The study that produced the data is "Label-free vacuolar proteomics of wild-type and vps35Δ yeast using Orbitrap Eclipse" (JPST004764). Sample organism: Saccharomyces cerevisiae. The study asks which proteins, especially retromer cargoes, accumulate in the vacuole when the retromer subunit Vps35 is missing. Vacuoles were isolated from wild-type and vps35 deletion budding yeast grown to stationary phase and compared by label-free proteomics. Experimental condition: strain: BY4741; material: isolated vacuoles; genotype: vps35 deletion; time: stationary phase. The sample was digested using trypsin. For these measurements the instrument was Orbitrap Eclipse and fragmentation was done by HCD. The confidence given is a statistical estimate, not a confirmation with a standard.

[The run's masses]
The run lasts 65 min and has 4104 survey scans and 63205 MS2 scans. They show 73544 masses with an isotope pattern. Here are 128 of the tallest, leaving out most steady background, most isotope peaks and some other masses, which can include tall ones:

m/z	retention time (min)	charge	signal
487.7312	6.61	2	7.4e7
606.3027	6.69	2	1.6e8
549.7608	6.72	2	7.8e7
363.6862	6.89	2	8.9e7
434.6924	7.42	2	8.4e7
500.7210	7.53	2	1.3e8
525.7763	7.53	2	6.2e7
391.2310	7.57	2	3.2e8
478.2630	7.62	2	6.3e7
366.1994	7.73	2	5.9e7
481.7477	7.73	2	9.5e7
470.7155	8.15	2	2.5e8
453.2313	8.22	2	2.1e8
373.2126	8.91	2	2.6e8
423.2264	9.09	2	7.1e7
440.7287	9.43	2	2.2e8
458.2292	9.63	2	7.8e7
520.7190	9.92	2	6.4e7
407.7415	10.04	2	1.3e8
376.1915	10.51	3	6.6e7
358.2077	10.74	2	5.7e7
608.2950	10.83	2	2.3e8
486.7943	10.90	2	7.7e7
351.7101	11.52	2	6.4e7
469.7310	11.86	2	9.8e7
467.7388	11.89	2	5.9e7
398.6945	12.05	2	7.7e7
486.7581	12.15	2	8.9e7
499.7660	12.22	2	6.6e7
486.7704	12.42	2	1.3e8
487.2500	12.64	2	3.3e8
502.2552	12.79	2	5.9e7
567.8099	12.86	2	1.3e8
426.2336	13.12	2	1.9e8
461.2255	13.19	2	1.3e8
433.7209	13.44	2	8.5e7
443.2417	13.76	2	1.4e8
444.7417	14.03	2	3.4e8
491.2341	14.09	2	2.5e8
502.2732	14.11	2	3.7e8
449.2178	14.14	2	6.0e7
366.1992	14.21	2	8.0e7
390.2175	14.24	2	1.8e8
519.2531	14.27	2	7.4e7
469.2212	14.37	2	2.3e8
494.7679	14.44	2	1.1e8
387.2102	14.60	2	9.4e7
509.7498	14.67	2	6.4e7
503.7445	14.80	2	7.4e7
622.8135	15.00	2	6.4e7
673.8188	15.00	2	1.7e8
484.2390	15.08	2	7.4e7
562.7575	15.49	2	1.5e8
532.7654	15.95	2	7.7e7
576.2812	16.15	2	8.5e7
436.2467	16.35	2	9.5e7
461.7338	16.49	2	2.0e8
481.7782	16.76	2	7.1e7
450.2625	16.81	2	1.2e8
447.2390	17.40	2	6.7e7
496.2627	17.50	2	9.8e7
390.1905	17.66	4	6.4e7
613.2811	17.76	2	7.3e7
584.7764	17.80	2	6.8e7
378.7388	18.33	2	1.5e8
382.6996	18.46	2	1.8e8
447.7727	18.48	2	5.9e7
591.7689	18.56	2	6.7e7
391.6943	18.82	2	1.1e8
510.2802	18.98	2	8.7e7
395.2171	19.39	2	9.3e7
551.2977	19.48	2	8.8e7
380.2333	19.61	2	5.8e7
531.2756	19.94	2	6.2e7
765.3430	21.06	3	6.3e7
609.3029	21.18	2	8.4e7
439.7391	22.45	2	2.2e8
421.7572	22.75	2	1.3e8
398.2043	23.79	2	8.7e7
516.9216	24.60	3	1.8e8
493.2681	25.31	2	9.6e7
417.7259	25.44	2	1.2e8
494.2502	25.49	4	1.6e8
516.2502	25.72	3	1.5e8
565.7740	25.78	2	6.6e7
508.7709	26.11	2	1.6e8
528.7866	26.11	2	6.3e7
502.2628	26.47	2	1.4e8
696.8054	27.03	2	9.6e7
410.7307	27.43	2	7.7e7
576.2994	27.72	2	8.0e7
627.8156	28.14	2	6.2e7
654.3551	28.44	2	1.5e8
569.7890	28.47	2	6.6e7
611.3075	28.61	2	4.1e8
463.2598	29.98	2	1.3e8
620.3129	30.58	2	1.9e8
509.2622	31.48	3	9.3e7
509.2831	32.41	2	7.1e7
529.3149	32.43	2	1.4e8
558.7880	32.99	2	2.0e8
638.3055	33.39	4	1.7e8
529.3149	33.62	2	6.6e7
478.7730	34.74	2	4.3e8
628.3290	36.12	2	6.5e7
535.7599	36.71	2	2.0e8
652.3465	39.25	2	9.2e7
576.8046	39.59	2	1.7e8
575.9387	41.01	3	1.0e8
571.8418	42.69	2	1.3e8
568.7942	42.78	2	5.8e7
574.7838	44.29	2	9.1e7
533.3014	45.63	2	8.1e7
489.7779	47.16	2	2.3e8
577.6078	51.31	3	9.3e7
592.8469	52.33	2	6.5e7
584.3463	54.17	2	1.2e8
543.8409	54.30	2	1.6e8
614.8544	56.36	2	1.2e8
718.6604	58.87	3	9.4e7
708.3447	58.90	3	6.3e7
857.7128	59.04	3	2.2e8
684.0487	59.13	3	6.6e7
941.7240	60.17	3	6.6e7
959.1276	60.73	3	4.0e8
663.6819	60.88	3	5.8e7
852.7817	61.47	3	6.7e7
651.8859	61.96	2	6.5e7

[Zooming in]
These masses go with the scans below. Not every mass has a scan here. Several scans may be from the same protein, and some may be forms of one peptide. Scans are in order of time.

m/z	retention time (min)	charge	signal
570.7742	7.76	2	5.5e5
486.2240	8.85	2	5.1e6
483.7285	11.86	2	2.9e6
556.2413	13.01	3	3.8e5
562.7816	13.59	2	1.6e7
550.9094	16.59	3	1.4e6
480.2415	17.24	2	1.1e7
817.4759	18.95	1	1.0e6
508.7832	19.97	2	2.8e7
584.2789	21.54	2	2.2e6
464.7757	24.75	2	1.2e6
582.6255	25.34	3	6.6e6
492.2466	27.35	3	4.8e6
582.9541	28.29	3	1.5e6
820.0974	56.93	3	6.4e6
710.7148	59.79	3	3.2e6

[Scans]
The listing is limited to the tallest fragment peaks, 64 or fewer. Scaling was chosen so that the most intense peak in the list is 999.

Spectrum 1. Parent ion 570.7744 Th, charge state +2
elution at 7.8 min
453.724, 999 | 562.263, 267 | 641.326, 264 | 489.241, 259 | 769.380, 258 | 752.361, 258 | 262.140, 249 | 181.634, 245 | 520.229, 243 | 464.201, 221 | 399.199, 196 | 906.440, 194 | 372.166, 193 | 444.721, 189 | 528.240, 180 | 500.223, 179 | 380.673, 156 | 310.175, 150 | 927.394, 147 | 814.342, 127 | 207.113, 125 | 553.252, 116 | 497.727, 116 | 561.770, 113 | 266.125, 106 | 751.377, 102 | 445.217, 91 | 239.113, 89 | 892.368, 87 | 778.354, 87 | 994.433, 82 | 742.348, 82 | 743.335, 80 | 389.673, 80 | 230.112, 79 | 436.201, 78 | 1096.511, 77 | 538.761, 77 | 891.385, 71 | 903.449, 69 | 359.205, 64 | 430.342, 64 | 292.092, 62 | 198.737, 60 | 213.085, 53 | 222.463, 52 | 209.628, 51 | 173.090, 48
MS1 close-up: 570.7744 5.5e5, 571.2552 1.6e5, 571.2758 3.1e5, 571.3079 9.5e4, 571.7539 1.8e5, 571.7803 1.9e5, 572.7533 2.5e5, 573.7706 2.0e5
Plausible peptides: {"YAHQIEHDK": "99%"}
Protein: Phospholipid-transporting ATPase NEO1 (NEO1, P40527)
Assignments:
| m/z | ion |
|---|---|
| 262.140 | y2 |
| 399.199 | y3 |
| 528.240 | y4 |
| 641.326 | y5 |
| 769.380 | y6 |
| 906.440 | y7 |
| 453.724 | y7^2 |
| 489.241 | y8^2 |
| 372.166 | b3 |
| 500.223 | b4 |
| 742.348 | b6 |
| 994.433 | b8 |
| 497.727 | b8^2 |
| 751.377 | y6-H2O |
| 752.361 | y6-NH3 |
| 444.721 | y7-H2O^2 |
| 207.113 | a2 |
| 561.770 | precursor-H2O^2 |
| 562.263 | precursor-NH3^2 |
| 266.125 | internal-HQ |

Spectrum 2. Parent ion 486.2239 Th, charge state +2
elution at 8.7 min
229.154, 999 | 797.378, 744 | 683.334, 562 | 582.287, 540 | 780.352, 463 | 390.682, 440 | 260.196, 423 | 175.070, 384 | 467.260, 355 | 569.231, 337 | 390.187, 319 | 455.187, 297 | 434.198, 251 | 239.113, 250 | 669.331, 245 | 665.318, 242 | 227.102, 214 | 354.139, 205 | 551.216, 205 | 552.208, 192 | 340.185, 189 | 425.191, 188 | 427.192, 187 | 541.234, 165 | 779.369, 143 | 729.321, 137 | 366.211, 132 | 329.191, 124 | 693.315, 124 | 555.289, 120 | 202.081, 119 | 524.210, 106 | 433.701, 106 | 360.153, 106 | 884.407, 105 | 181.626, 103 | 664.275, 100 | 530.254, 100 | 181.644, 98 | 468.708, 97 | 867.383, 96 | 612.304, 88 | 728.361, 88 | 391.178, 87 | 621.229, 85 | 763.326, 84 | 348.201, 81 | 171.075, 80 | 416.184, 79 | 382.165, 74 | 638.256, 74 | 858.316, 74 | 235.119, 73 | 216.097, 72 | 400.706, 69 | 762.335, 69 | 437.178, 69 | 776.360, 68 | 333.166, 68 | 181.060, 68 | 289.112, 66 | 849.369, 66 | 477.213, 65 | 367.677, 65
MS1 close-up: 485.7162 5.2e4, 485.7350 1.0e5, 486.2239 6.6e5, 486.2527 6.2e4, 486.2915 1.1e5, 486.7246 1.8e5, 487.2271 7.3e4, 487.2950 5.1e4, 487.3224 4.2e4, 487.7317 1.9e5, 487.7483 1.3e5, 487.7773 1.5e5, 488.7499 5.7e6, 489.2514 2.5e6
Plausible peptides: {"SSNTDTHPL": "99%"}
Protein: Phospholipid-transporting ATPase NEO1 (NEO1, P40527)
Assignments:
| m/z | ion |
|---|---|
| 229.154 | y2 |
| 366.211 | y3 |
| 467.260 | y4 |
| 582.287 | y5 |
| 683.334 | y6 |
| 797.378 | y7 |
| 884.407 | y8 |
| 175.070 | b2 |
| 289.112 | b3 |
| 348.201 | y3-H2O |
| 665.318 | y6-H2O |
| 333.166 | y6-H2O^2 |
| 779.369 | y7-H2O |
| 780.352 | y7-NH3 |
| 390.187 | y7-H2O^2 |
| 390.682 | y7-NH3^2 |
| 867.383 | y8-NH3 |
| 433.701 | y8-H2O^2 |
| 434.198 | y8-NH3^2 |
| 477.213 | precursor-H2O^2 |
| 202.081 | internal-SN |
| 216.097 | internal-NT |
| 235.119 | internal-HP |
| 239.113 | internal-TH |
| 354.139 | internal-DTH |
| 455.187 | internal-TDTH |

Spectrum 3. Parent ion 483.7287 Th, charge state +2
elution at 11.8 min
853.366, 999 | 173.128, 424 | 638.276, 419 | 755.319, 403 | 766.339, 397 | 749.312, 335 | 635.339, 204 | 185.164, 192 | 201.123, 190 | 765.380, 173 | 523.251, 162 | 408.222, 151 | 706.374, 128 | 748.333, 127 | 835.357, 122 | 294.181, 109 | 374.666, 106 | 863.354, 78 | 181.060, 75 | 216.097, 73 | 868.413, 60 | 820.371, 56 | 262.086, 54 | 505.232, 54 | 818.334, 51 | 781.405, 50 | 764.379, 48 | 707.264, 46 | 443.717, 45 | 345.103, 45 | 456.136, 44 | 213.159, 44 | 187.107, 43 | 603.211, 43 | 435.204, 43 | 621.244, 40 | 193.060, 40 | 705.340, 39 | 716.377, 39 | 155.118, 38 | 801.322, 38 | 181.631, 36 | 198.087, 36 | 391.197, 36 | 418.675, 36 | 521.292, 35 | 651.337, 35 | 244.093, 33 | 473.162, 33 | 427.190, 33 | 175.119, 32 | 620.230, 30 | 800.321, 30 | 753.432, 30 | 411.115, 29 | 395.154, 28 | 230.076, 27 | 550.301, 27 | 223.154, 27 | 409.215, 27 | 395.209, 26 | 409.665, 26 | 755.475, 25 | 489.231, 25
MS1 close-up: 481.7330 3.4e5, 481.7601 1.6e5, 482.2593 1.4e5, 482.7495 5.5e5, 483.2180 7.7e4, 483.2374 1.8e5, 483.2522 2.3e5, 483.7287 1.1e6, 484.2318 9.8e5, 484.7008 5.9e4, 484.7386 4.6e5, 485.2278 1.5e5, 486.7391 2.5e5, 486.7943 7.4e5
Plausible peptides: {"LSQDDNFK": "99%"}
Protein: Phospholipid-transporting ATPase NEO1 (NEO1, P40527)
Assignments:
| m/z | ion |
|---|---|
| 294.181 | y2 |
| 408.222 | y3 |
| 523.251 | y4 |
| 638.276 | y5 |
| 766.339 | y6 |
| 853.366 | y7 |
| 427.190 | y7^2 |
| 201.123 | b2 |
| 391.197 | y3-NH3 |
| 749.312 | y6-NH3 |
| 374.666 | y6-H2O^2 |
| 835.357 | y7-H2O |
| 418.675 | y7-NH3^2 |
| 173.128 | a2 |
| 198.087 | internal-SQ-H2O |
| 216.097 | internal-SQ |
| 230.076 | internal-DN |
| 244.093 | internal-QD |
| 345.103 | internal-DDN |
| 473.162 | internal-QDDN |

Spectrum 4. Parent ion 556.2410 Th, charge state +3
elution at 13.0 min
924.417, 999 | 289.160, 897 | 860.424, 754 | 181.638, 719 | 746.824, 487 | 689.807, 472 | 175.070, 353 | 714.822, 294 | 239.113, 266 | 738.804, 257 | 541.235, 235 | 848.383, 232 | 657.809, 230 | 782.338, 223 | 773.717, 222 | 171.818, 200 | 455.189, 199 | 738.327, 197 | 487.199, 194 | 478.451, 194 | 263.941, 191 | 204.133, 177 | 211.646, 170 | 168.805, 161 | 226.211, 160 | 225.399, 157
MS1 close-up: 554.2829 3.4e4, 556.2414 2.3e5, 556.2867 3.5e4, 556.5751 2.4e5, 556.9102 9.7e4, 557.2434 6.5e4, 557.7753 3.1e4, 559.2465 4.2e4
Plausible peptides: {"SSNTDTHPLM[Oxidation]YDNR": "90%"}
Protein: Phospholipid-transporting ATPase NEO1 (NEO1, P40527)
Assignments:
| m/z | ion |
|---|---|
| 289.160 | y2 |
| 924.417 | y7 |
| 689.807 | y11^2 |
| 746.824 | y12^2 |
| 175.070 | b2 |
| 860.424 | y7-CH4SO |
| 714.822 | y12-CH4SO^2 |
| 455.189 | internal-TDTH |

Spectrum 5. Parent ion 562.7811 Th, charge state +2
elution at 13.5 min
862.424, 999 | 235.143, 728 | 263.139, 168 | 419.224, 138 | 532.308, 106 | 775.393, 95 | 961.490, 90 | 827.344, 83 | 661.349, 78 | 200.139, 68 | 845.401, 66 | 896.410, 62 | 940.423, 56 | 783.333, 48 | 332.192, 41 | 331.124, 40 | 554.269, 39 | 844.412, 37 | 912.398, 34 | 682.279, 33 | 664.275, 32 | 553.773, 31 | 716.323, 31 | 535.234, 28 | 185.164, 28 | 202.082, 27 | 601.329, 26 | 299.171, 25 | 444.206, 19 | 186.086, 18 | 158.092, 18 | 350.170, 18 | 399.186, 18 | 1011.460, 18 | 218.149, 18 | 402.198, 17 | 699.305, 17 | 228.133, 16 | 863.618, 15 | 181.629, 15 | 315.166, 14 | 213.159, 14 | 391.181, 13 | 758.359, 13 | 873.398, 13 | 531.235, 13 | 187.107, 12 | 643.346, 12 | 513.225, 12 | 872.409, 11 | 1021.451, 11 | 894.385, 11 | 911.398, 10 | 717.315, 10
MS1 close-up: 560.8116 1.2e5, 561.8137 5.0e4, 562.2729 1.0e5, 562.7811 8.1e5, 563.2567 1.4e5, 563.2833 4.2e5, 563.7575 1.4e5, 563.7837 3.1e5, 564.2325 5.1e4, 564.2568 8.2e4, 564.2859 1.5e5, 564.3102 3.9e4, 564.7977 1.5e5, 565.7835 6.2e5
Plausible peptides: {"YVSNELSNAK": "99%"}
Protein: Phospholipid-transporting ATPase NEO1 (NEO1, P40527)
Assignments:
| m/z | ion |
|---|---|
| 218.149 | y2 |
| 332.192 | y3 |
| 419.224 | y4 |
| 532.308 | y5 |
| 661.349 | y6 |
| 775.393 | y7 |
| 862.424 | y8 |
| 961.490 | y9 |
| 263.139 | b2 |
| 350.170 | b3 |
| 200.139 | y2-H2O |
| 315.166 | y3-NH3 |
| 402.198 | y4-NH3 |
| 758.359 | y7-NH3 |
| 844.412 | y8-H2O |
| 845.401 | y8-NH3 |
| 235.143 | a2 |
| 553.773 | precursor-H2O^2 |
| 554.269 | precursor-NH3^2 |
| 158.092 | internal-NA-CO |
| 186.086 | internal-NA |
| 187.107 | internal-VS |
| 202.082 | internal-SN |
| 331.124 | internal-SNE |
| 444.206 | internal-SNEL |

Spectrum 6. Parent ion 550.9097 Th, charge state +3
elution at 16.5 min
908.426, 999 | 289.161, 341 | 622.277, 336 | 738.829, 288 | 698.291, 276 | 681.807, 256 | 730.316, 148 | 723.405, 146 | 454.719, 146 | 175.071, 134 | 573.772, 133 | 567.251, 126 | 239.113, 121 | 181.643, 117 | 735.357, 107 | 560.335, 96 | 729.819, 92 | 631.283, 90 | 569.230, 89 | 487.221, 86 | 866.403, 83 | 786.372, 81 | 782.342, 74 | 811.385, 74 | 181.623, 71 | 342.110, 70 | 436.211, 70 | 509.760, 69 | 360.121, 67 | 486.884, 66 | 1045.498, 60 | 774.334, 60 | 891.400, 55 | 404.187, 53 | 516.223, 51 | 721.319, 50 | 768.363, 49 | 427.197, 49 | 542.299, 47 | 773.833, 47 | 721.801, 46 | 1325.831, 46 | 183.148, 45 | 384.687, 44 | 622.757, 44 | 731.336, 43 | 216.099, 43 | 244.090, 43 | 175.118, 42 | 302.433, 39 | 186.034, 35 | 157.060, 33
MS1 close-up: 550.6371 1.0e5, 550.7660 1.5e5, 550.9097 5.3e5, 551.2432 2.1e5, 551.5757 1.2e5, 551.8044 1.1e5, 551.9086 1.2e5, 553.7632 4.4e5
Relative to scan 4, the neutral mass is about 15.99 Da lighter. Shared peaks include that scan's b2 and y2. Shifted by that mass, divided by the ion's charge: that scan's y7 to 908.426, y11^2 to 681.807, y12^2 to 738.829.
Plausible peptides: {"SSNTDTHPLMYDNR": "99%"}
Protein: Phospholipid-transporting ATPase NEO1 (NEO1, P40527)
Assignments:
| m/z | ion |
|---|---|
| 175.118 | y1 |
| 289.161 | y2 |
| 404.187 | y3 |
| 567.251 | y4 |
| 698.291 | y5 |
| 908.426 | y7 |
| 454.719 | y7^2 |
| 573.772 | y9^2 |
| 631.283 | y10^2 |
| 681.807 | y11^2 |
| 738.829 | y12^2 |
| 782.342 | y13^2 |
| 175.071 | b2 |
| 891.400 | y7-NH3 |
| 622.277 | y10-H2O^2 |
| 729.819 | y12-H2O^2 |
| 730.316 | y12-NH3^2 |
| 773.833 | y13-NH3^2 |
| 157.060 | b2-H2O |
| 216.099 | internal-NT |
| 239.113 | internal-TH |
| 774.334 | y13-NH3^2 13C |

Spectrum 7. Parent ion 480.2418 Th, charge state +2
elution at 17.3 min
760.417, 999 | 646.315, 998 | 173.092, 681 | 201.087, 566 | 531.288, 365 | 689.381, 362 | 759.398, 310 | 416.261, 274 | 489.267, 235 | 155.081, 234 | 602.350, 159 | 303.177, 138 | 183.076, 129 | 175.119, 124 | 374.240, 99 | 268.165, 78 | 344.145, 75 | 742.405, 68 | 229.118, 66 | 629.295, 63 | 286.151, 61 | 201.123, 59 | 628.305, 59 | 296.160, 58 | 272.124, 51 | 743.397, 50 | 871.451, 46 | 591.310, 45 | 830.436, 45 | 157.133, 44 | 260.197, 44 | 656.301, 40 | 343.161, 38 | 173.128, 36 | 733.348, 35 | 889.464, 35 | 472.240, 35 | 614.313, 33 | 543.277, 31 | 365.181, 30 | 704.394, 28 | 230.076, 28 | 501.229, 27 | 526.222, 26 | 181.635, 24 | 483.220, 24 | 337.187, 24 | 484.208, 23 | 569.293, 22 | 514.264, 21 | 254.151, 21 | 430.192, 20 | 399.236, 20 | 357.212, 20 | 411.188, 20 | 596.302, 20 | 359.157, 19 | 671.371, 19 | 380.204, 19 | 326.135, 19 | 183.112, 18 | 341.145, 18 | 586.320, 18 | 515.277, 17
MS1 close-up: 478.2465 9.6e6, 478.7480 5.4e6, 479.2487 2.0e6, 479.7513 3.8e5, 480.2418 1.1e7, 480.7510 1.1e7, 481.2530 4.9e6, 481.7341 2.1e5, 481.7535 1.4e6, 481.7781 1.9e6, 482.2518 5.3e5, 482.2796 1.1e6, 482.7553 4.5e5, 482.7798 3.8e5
Plausible peptides: {"EAIDDIQR": "99%"}
Protein: Phospholipid-transporting ATPase NEO1 (NEO1, P40527)
Assignments:
| m/z | ion |
|---|---|
| 175.119 | y1 |
| 303.177 | y2 |
| 416.261 | y3 |
| 531.288 | y4 |
| 646.315 | y5 |
| 759.398 | y6 |
| 380.204 | y6^2 |
| 830.436 | y7 |
| 201.087 | b2 |
| 286.151 | y2-NH3 |
| 399.236 | y3-NH3 |
| 514.264 | y4-NH3 |
| 628.305 | y5-H2O |
| 183.076 | b2-H2O |
| 296.160 | b3-H2O |
| 411.188 | b4-H2O |
| 173.092 | a2 |
| 201.123 | internal-ID-CO |
| 229.118 | internal-ID |
| 344.145 | internal-IDD |

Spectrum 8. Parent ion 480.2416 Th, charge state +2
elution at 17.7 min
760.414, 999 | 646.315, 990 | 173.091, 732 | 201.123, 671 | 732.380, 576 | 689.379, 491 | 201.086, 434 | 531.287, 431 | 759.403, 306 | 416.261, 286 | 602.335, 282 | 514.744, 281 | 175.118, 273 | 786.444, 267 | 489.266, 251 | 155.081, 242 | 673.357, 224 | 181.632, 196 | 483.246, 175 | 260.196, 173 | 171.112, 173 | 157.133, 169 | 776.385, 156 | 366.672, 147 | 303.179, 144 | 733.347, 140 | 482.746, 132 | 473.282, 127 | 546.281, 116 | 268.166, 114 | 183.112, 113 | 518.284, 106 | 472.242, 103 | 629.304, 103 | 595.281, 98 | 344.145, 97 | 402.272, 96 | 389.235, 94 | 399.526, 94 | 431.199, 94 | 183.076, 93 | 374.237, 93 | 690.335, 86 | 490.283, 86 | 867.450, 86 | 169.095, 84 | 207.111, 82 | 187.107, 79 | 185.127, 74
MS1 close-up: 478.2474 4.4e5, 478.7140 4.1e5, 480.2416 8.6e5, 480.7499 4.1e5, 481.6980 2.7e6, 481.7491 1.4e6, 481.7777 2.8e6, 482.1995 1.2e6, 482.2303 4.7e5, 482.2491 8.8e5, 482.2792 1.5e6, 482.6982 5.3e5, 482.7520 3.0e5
The same precursor as scan 7 and at about the same time. Recurring here: that scan's b2, y1, y2, y3, y4, y5 and y6.
Plausible peptides: {"EAIDDIQR": "99%"}
Protein: Phospholipid-transporting ATPase NEO1 (NEO1, P40527)
Assignments:
| m/z | ion |
|---|---|
| 175.118 | y1 |
| 303.179 | y2 |
| 416.261 | y3 |
| 531.287 | y4 |
| 646.315 | y5 |
| 759.403 | y6 |
| 201.086 | b2 |
| 183.076 | b2-H2O |
| 173.091 | a2 |
| 344.145 | internal-IDD |

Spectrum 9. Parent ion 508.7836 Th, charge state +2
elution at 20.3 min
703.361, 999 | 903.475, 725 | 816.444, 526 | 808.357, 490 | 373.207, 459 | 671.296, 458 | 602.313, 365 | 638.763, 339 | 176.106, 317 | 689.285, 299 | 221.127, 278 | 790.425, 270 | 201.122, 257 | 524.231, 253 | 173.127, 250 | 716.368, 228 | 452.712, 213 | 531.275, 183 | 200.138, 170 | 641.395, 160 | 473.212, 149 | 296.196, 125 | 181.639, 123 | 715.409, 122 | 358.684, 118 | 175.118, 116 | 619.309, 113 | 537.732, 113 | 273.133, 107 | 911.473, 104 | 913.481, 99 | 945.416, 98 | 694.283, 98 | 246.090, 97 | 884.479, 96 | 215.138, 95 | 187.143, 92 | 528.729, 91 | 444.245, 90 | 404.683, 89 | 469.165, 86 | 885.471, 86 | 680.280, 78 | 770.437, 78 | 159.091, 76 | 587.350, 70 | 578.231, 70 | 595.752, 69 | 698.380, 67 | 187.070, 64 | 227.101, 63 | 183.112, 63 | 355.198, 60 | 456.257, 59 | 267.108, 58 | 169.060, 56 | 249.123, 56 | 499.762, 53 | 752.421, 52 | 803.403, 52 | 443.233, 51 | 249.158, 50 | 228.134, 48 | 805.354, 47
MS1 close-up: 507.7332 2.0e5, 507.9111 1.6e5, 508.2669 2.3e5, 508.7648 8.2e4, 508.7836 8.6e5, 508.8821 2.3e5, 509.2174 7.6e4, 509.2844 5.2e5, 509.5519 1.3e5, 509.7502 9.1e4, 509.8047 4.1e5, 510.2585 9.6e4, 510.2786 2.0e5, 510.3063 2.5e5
Plausible peptides: {"ISITASAPEK": "99%"}
Protein: Phospholipid-transporting ATPase NEO1 (NEO1, P40527)
Assignments:
| m/z | ion |
|---|---|
| 373.207 | y3 |
| 444.245 | y4 |
| 531.275 | y5 |
| 602.313 | y6 |
| 703.361 | y7 |
| 816.444 | y8 |
| 903.475 | y9 |
| 201.122 | b2 |
| 355.198 | y3-H2O |
| 885.471 | y9-H2O |
| 443.233 | y9-H2O^2 |
| 183.112 | b2-H2O |
| 296.196 | b3-H2O |
| 173.127 | a2 |
Probable second peptide in the scan: FTSDEHHFSMMR, 3+, precursor 508.88. Ions: y1 175.118, b2 249.123, y4 524.231, y5 671.296, y6 808.357, y7 945.416

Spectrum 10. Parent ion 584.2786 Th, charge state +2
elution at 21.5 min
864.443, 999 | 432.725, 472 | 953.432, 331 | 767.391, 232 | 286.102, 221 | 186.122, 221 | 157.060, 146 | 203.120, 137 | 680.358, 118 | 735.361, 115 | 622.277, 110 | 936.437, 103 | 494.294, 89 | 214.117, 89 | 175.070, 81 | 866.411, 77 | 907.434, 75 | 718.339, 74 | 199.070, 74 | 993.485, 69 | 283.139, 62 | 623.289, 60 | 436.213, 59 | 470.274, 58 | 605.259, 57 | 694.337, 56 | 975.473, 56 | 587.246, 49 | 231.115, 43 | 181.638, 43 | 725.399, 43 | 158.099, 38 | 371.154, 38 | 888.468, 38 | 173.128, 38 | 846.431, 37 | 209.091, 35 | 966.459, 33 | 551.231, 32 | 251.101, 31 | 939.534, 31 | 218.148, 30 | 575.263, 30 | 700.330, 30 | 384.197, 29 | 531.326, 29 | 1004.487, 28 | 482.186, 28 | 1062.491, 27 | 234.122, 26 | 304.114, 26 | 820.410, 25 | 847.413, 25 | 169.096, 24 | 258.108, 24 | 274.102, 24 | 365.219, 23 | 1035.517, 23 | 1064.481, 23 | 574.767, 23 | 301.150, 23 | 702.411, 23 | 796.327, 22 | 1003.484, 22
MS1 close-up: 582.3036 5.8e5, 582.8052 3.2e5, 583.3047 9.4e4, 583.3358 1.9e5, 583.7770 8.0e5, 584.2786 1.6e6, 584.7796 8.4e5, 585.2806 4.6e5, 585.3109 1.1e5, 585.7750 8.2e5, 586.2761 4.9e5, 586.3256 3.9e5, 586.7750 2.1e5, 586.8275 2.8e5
Plausible peptides: {"SSEPSGESFIK": "99%"}
Protein: Phospholipid-transporting ATPase NEO1 (NEO1, P40527)
Assignments:
| m/z | ion |
|---|---|
| 494.294 | y4 |
| 680.358 | y6 |
| 767.391 | y7 |
| 384.197 | y7^2 |
| 864.443 | y8 |
| 432.725 | y8^2 |
| 993.485 | y9 |
| 175.070 | b2 |
| 304.114 | b3 |
| 846.431 | y8-H2O |
| 847.413 | y8-NH3 |
| 975.473 | y9-H2O |
| 157.060 | b2-H2O |
| 286.102 | b3-H2O |
| 274.102 | internal-SGE |
| 371.154 | internal-EPSG |

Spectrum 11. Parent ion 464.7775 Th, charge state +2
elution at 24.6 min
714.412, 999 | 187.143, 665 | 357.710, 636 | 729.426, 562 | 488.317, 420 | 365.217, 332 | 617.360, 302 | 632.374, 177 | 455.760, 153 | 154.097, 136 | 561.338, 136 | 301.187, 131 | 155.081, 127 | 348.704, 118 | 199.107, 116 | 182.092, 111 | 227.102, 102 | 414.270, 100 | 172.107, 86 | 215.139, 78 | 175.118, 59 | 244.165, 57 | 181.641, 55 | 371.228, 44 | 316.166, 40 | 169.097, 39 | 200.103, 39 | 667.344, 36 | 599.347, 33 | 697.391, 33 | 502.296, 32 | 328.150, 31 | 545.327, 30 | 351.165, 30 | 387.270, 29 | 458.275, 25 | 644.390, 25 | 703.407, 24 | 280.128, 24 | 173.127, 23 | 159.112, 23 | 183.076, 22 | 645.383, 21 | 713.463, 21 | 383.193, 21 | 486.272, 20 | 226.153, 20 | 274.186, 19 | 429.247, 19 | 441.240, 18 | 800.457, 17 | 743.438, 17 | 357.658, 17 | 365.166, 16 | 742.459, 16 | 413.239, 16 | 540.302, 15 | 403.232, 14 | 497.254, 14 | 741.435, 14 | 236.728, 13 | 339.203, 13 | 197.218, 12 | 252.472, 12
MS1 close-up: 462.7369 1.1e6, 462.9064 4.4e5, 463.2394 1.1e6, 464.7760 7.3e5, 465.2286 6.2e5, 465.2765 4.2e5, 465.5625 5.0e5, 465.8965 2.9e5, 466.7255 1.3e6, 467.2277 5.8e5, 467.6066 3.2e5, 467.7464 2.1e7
Plausible peptides: {"TIPETIVR": "99%"}
Protein: Phospholipid-transporting ATPase NEO1 (NEO1, P40527)
Assignments:
| m/z | ion |
|---|---|
| 175.118 | y1 |
| 274.186 | y2 |
| 387.270 | y3 |
| 488.317 | y4 |
| 617.360 | y5 |
| 714.412 | y6 |
| 357.710 | y6^2 |
| 215.139 | b2 |
| 599.347 | y5-H2O |
| 697.391 | y6-NH3 |
| 348.704 | y6-H2O^2 |
| 187.143 | a2 |
| 199.107 | internal-PE-CO |
| 227.102 | internal-PE |
| 328.150 | internal-PET |
| 540.302 | internal-PETIV |

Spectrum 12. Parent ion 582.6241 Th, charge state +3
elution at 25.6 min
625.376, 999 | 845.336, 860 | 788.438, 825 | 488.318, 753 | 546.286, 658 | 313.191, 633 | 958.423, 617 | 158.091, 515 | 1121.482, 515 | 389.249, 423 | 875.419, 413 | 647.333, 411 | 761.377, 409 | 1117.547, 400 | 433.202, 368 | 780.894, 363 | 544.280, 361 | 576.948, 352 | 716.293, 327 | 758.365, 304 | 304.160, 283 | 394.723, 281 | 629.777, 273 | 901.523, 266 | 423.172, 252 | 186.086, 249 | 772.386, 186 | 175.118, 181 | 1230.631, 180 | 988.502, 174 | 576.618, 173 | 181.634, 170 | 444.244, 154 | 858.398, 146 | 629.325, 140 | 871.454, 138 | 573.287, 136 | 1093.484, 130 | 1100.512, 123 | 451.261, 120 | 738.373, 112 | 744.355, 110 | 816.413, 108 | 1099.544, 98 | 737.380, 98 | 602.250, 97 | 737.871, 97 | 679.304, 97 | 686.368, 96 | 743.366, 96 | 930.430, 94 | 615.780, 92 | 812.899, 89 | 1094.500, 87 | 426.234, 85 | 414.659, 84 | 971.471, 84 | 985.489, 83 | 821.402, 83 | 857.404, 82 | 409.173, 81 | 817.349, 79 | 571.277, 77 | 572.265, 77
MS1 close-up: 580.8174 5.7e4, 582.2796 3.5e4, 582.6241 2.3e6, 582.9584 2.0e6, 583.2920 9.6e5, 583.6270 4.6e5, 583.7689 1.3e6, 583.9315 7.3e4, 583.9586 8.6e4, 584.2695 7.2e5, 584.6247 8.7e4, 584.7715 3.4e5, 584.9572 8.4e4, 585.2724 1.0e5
Plausible peptides: {"DRESNNELYHVITR": "99%"}
Protein: Phospholipid-transporting ATPase NEO1 (NEO1, P40527)
Assignments:
| m/z | ion |
|---|---|
| 175.118 | y1 |
| 389.249 | y3 |
| 488.318 | y4 |
| 625.376 | y5 |
| 313.191 | y5^2 |
| 788.438 | y6 |
| 394.723 | y6^2 |
| 901.523 | y7 |
| 451.261 | y7^2 |
| 737.871 | y12^2 |
| 544.280 | y13^3 |
| 602.250 | b5 |
| 716.293 | b6 |
| 845.336 | b7 |
| 423.172 | b7^2 |
| 958.423 | b8 |
| 1121.482 | b9 |
| 629.777 | b10^2 |
| 679.304 | b11^2 |
| 158.091 | y1-NH3 |
| 414.659 | b7-NH3^2 |
| 930.430 | a8 |
| 1093.484 | a9 |
| 576.618 | precursor-H2O^3 |
| 576.948 | precursor-NH3^3 |
| 738.373 | y12^2 13C |

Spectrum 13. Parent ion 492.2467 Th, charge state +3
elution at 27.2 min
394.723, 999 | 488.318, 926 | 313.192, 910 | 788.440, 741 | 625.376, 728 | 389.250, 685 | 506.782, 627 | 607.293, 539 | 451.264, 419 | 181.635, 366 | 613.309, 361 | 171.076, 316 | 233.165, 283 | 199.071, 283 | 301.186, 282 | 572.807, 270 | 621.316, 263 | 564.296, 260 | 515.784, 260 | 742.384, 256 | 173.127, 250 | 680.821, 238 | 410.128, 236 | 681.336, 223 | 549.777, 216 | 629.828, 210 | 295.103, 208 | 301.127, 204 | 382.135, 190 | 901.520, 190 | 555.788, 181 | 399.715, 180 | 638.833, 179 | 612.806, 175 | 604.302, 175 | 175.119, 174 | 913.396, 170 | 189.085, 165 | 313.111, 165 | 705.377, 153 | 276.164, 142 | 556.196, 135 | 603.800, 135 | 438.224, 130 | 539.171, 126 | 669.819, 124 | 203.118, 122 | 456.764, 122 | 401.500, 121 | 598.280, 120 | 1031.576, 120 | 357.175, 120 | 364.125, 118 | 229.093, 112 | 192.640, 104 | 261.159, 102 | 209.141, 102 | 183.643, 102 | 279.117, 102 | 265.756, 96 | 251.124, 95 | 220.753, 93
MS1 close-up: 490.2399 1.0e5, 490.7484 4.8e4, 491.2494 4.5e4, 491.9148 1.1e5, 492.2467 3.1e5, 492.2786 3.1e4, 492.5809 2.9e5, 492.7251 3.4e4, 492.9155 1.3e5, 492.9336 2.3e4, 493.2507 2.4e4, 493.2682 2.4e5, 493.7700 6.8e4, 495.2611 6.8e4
Against scan 12, this peptide measures about 271.13 Da lighter. Recurring here: scan 12's y3, y4, y5, y5^2, y6, y6^2, y7 and y7^2.
Plausible peptides: {"ESNNELYHVITR": "99%"}
Protein: Phospholipid-transporting ATPase NEO1 (NEO1, P40527)
Assignments:
| m/z | ion |
|---|---|
| 175.119 | y1 |
| 276.164 | y2 |
| 389.250 | y3 |
| 488.318 | y4 |
| 625.376 | y5 |
| 313.192 | y5^2 |
| 788.440 | y6 |
| 394.723 | y6^2 |
| 901.520 | y7 |
| 451.264 | y7^2 |
| 515.784 | y8^2 |
| 572.807 | y9^2 |
| 629.828 | y10^2 |
| 506.782 | y8-H2O^2 |
| 564.296 | y9-NH3^2 |
| 621.316 | y10-NH3^2 |
| 199.071 | b2-H2O |
| 313.111 | b3-H2O |
| 556.196 | b5-H2O |
| 189.085 | a2 |
| 229.093 | internal-NN |
| 301.127 | internal-YH |
| 357.175 | internal-NEL |

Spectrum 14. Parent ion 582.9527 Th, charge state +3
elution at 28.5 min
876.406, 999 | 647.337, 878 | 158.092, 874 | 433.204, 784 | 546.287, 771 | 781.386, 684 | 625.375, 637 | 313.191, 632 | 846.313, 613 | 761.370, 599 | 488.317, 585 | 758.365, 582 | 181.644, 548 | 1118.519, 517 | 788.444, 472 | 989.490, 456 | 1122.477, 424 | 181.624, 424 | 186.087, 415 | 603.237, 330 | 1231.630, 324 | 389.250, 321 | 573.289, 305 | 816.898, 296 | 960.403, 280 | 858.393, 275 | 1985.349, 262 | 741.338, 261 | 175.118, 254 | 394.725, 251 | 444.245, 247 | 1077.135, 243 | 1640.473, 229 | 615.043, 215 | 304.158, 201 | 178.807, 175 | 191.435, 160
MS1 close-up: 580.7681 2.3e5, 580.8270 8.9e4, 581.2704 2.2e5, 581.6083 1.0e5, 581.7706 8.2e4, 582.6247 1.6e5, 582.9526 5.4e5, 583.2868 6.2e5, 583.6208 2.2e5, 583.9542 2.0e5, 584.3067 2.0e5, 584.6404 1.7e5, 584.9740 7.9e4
Against scan 12, the neutral mass is about 0.99 Da heavier. Recurring here: scan 12's y1, y3, y4, y5, y5^2, y6 and y6^2. Shifted by that mass: that scan's b5 to 603.237, b7 to 846.313, b9 to 1122.477.
Plausible peptides: {"DRESN[Deamidated]NELYHVITR": "80%", "DRESNN[Deamidated]ELYHVITR": "15%"}
The site of the modification is ambiguous.
Protein: Phospholipid-transporting ATPase NEO1 (NEO1, P40527)
Assignments (best match):
| m/z | ion |
|---|---|
| 175.118 | y1 |
| 389.250 | y3 |
| 488.317 | y4 |
| 625.375 | y5 |
| 313.191 | y5^2 |
| 788.444 | y6 |
| 394.725 | y6^2 |
| 603.237 | b5 |
| 846.313 | b7 |
| 1122.477 | b9 |
| 158.092 | y1-NH3 |

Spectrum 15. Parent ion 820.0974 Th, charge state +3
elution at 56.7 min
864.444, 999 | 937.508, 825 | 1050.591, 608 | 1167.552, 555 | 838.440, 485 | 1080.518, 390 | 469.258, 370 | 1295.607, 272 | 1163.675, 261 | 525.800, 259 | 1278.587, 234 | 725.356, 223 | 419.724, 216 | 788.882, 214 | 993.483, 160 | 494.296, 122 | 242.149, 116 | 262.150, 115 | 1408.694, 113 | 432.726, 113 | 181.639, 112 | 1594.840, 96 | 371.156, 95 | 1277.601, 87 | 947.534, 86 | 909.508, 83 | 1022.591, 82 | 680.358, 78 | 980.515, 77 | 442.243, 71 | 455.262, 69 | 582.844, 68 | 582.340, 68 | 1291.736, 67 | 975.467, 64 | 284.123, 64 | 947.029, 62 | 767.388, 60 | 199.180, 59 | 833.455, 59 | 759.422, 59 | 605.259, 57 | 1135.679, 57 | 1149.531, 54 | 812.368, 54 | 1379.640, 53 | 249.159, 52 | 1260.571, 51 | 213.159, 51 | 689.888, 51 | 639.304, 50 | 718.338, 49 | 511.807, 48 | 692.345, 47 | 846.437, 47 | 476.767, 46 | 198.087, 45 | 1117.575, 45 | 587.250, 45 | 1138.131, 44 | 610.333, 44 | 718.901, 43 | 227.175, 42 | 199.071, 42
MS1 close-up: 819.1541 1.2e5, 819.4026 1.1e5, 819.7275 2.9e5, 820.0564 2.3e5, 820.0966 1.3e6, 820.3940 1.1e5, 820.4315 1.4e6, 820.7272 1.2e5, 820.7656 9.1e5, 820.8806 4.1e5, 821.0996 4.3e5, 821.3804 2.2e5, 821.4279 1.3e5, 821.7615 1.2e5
Against scan 10, the neutral mass is about 1290.73 Da heavier. The peaks in common include scan 10's y4, y6, y7, y8, y8^2 and y9. Shifted by that mass: that scan's b3 to 1594.840 (b15 here).
Plausible peptides: {"GDRIPADLVLLQSSEPSGESFIK": "99%"}
Protein: Phospholipid-transporting ATPase NEO1 (NEO1, P40527)
Assignments:
| m/z | ion |
|---|---|
| 494.296 | y4 |
| 680.358 | y6 |
| 767.388 | y7 |
| 864.444 | y8 |
| 432.726 | y8^2 |
| 993.483 | y9 |
| 1080.518 | y10 |
| 1167.552 | y11 |
| 1295.607 | y12 |
| 1408.694 | y13 |
| 442.243 | b4 |
| 610.333 | b6 |
| 725.356 | b7 |
| 838.440 | b8 |
| 419.724 | b8^2 |
| 937.508 | b9 |
| 469.258 | b9^2 |
| 1050.591 | b10 |
| 525.800 | b10^2 |
| 1163.675 | b11 |
| 582.340 | b11^2 |
| 1291.736 | b12 |
| 689.888 | b13^2 |
| 1594.840 | b15 |
| 975.467 | y9-H2O |
| 1149.531 | y11-H2O |
| 1277.601 | y12-H2O |
| 1278.587 | y12-NH3 |
| 639.304 | y12-H2O^2 |
| 909.508 | a9 |
| 1022.591 | a10 |
| 1135.679 | a11 |
| 199.180 | internal-LL-CO |
| 213.159 | internal-LV |
| 227.175 | internal-LL |
| 242.149 | internal-LQ |
| 284.123 | internal-PAD |
| 371.156 | internal-EPSG |
| 605.259 | internal-PSGESF |
| 582.844 | b11^2 13C |

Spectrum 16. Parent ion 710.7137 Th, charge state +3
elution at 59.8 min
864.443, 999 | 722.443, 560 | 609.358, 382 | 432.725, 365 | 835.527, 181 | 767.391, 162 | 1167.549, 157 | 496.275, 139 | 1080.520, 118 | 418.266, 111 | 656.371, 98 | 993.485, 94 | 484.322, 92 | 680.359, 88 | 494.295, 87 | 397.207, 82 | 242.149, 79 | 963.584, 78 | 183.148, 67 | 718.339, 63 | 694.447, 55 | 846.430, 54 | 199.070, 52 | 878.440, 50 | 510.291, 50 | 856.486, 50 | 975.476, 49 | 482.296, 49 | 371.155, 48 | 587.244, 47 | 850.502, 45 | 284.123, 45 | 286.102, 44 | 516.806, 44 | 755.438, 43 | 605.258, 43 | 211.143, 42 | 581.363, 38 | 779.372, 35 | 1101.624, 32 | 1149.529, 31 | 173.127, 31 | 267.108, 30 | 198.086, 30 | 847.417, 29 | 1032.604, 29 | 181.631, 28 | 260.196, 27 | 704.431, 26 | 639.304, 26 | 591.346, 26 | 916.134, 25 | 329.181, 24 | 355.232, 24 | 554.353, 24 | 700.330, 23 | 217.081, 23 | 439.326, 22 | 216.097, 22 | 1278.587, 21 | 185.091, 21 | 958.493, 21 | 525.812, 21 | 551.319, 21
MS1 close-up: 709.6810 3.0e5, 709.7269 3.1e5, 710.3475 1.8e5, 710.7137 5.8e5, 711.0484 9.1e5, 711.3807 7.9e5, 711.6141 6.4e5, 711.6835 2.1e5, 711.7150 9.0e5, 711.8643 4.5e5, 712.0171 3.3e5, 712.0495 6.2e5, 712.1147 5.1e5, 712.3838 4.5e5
Compared with scan 15, the neutral mass is about 328.15 Da lighter. Recurring here: scan 15's y4, y6, y7, y8, y8^2, y9, y10 and y11. Moved by the same mass: that scan's b7 to 397.207 (b4 here), b8 to 510.291 (b5 here), b9 to 609.358 (b6 here), b10 to 722.443 (b7 here), b11 to 835.527 (b8 here).
Plausible peptides: {"IPADLVLLQSSEPSGESFIK": "99%"}
Protein: Phospholipid-transporting ATPase NEO1 (NEO1, P40527)
Assignments:
| m/z | ion |
|---|---|
| 260.196 | y2 |
| 494.295 | y4 |
| 680.359 | y6 |
| 767.391 | y7 |
| 864.443 | y8 |
| 432.725 | y8^2 |
| 993.485 | y9 |
| 1080.520 | y10 |
| 1167.549 | y11 |
| 211.143 | b2 |
| 397.207 | b4 |
| 510.291 | b5 |
| 609.358 | b6 |
| 722.443 | b7 |
| 835.527 | b8 |
| 963.584 | b9 |
| 846.430 | y8-H2O |
| 847.417 | y8-NH3 |
| 975.476 | y9-H2O |
| 1149.529 | y11-H2O |
| 1278.587 | y12-NH3 |
| 639.304 | y12-H2O^2 |
| 591.346 | b6-H2O |
| 704.431 | b7-H2O |
| 1032.604 | b10-H2O |
| 183.148 | a2 |
| 482.296 | a5 |
| 581.363 | a6 |
| 694.447 | a7 |
| 185.091 | internal-PS |
| 198.086 | internal-QS-H2O |
| 199.070 | internal-SE-H2O |
| 216.097 | internal-QS |
| 217.081 | internal-SE |
| 242.149 | internal-LQ |
| 284.123 | internal-PAD |
| 329.181 | internal-LQS |
| 355.232 | internal-LLQ |
| 371.155 | internal-EPSG |
| 439.326 | internal-LVLL |
| 496.275 | internal-PADLV |
| 605.258 | internal-PSGESF |

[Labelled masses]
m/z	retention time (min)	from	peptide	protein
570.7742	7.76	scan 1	YAHQIEHDK	NEO1
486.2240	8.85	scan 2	SSNTDTHPL	NEO1
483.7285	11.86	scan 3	LSQDDNFK	NEO1
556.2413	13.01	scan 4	SSNTDTHPLM[Oxidation]YDNR	NEO1
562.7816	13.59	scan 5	YVSNELSNAK	NEO1
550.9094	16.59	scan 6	SSNTDTHPLMYDNR	NEO1
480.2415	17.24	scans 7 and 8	EAIDDIQR	NEO1
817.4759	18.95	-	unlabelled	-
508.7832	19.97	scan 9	ISITASAPEK	NEO1
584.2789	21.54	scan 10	SSEPSGESFIK	NEO1
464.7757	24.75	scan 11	TIPETIVR	NEO1
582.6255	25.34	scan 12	DRESNNELYHVITR	NEO1
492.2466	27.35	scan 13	ESNNELYHVITR	NEO1
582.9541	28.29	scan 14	DRESN[Deamidated]NELYHVITR (site uncertain)	NEO1
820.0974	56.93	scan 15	GDRIPADLVLLQSSEPSGESFIK	NEO1
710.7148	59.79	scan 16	IPADLVLLQSSEPSGESFIK	NEO1

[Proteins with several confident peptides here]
- Scans 1, 2, 3, 4, 5, 6, 7, 8, 9, 10, 11, 12, 13, 14, 15 and 16: 13 peptides of Phospholipid-transporting ATPase NEO1 (NEO1, P40527). These scans cover residues 87-108, 170-179, 237-244, 248-261, 281-303, 334-343 and 470-486 of its 1151 residues.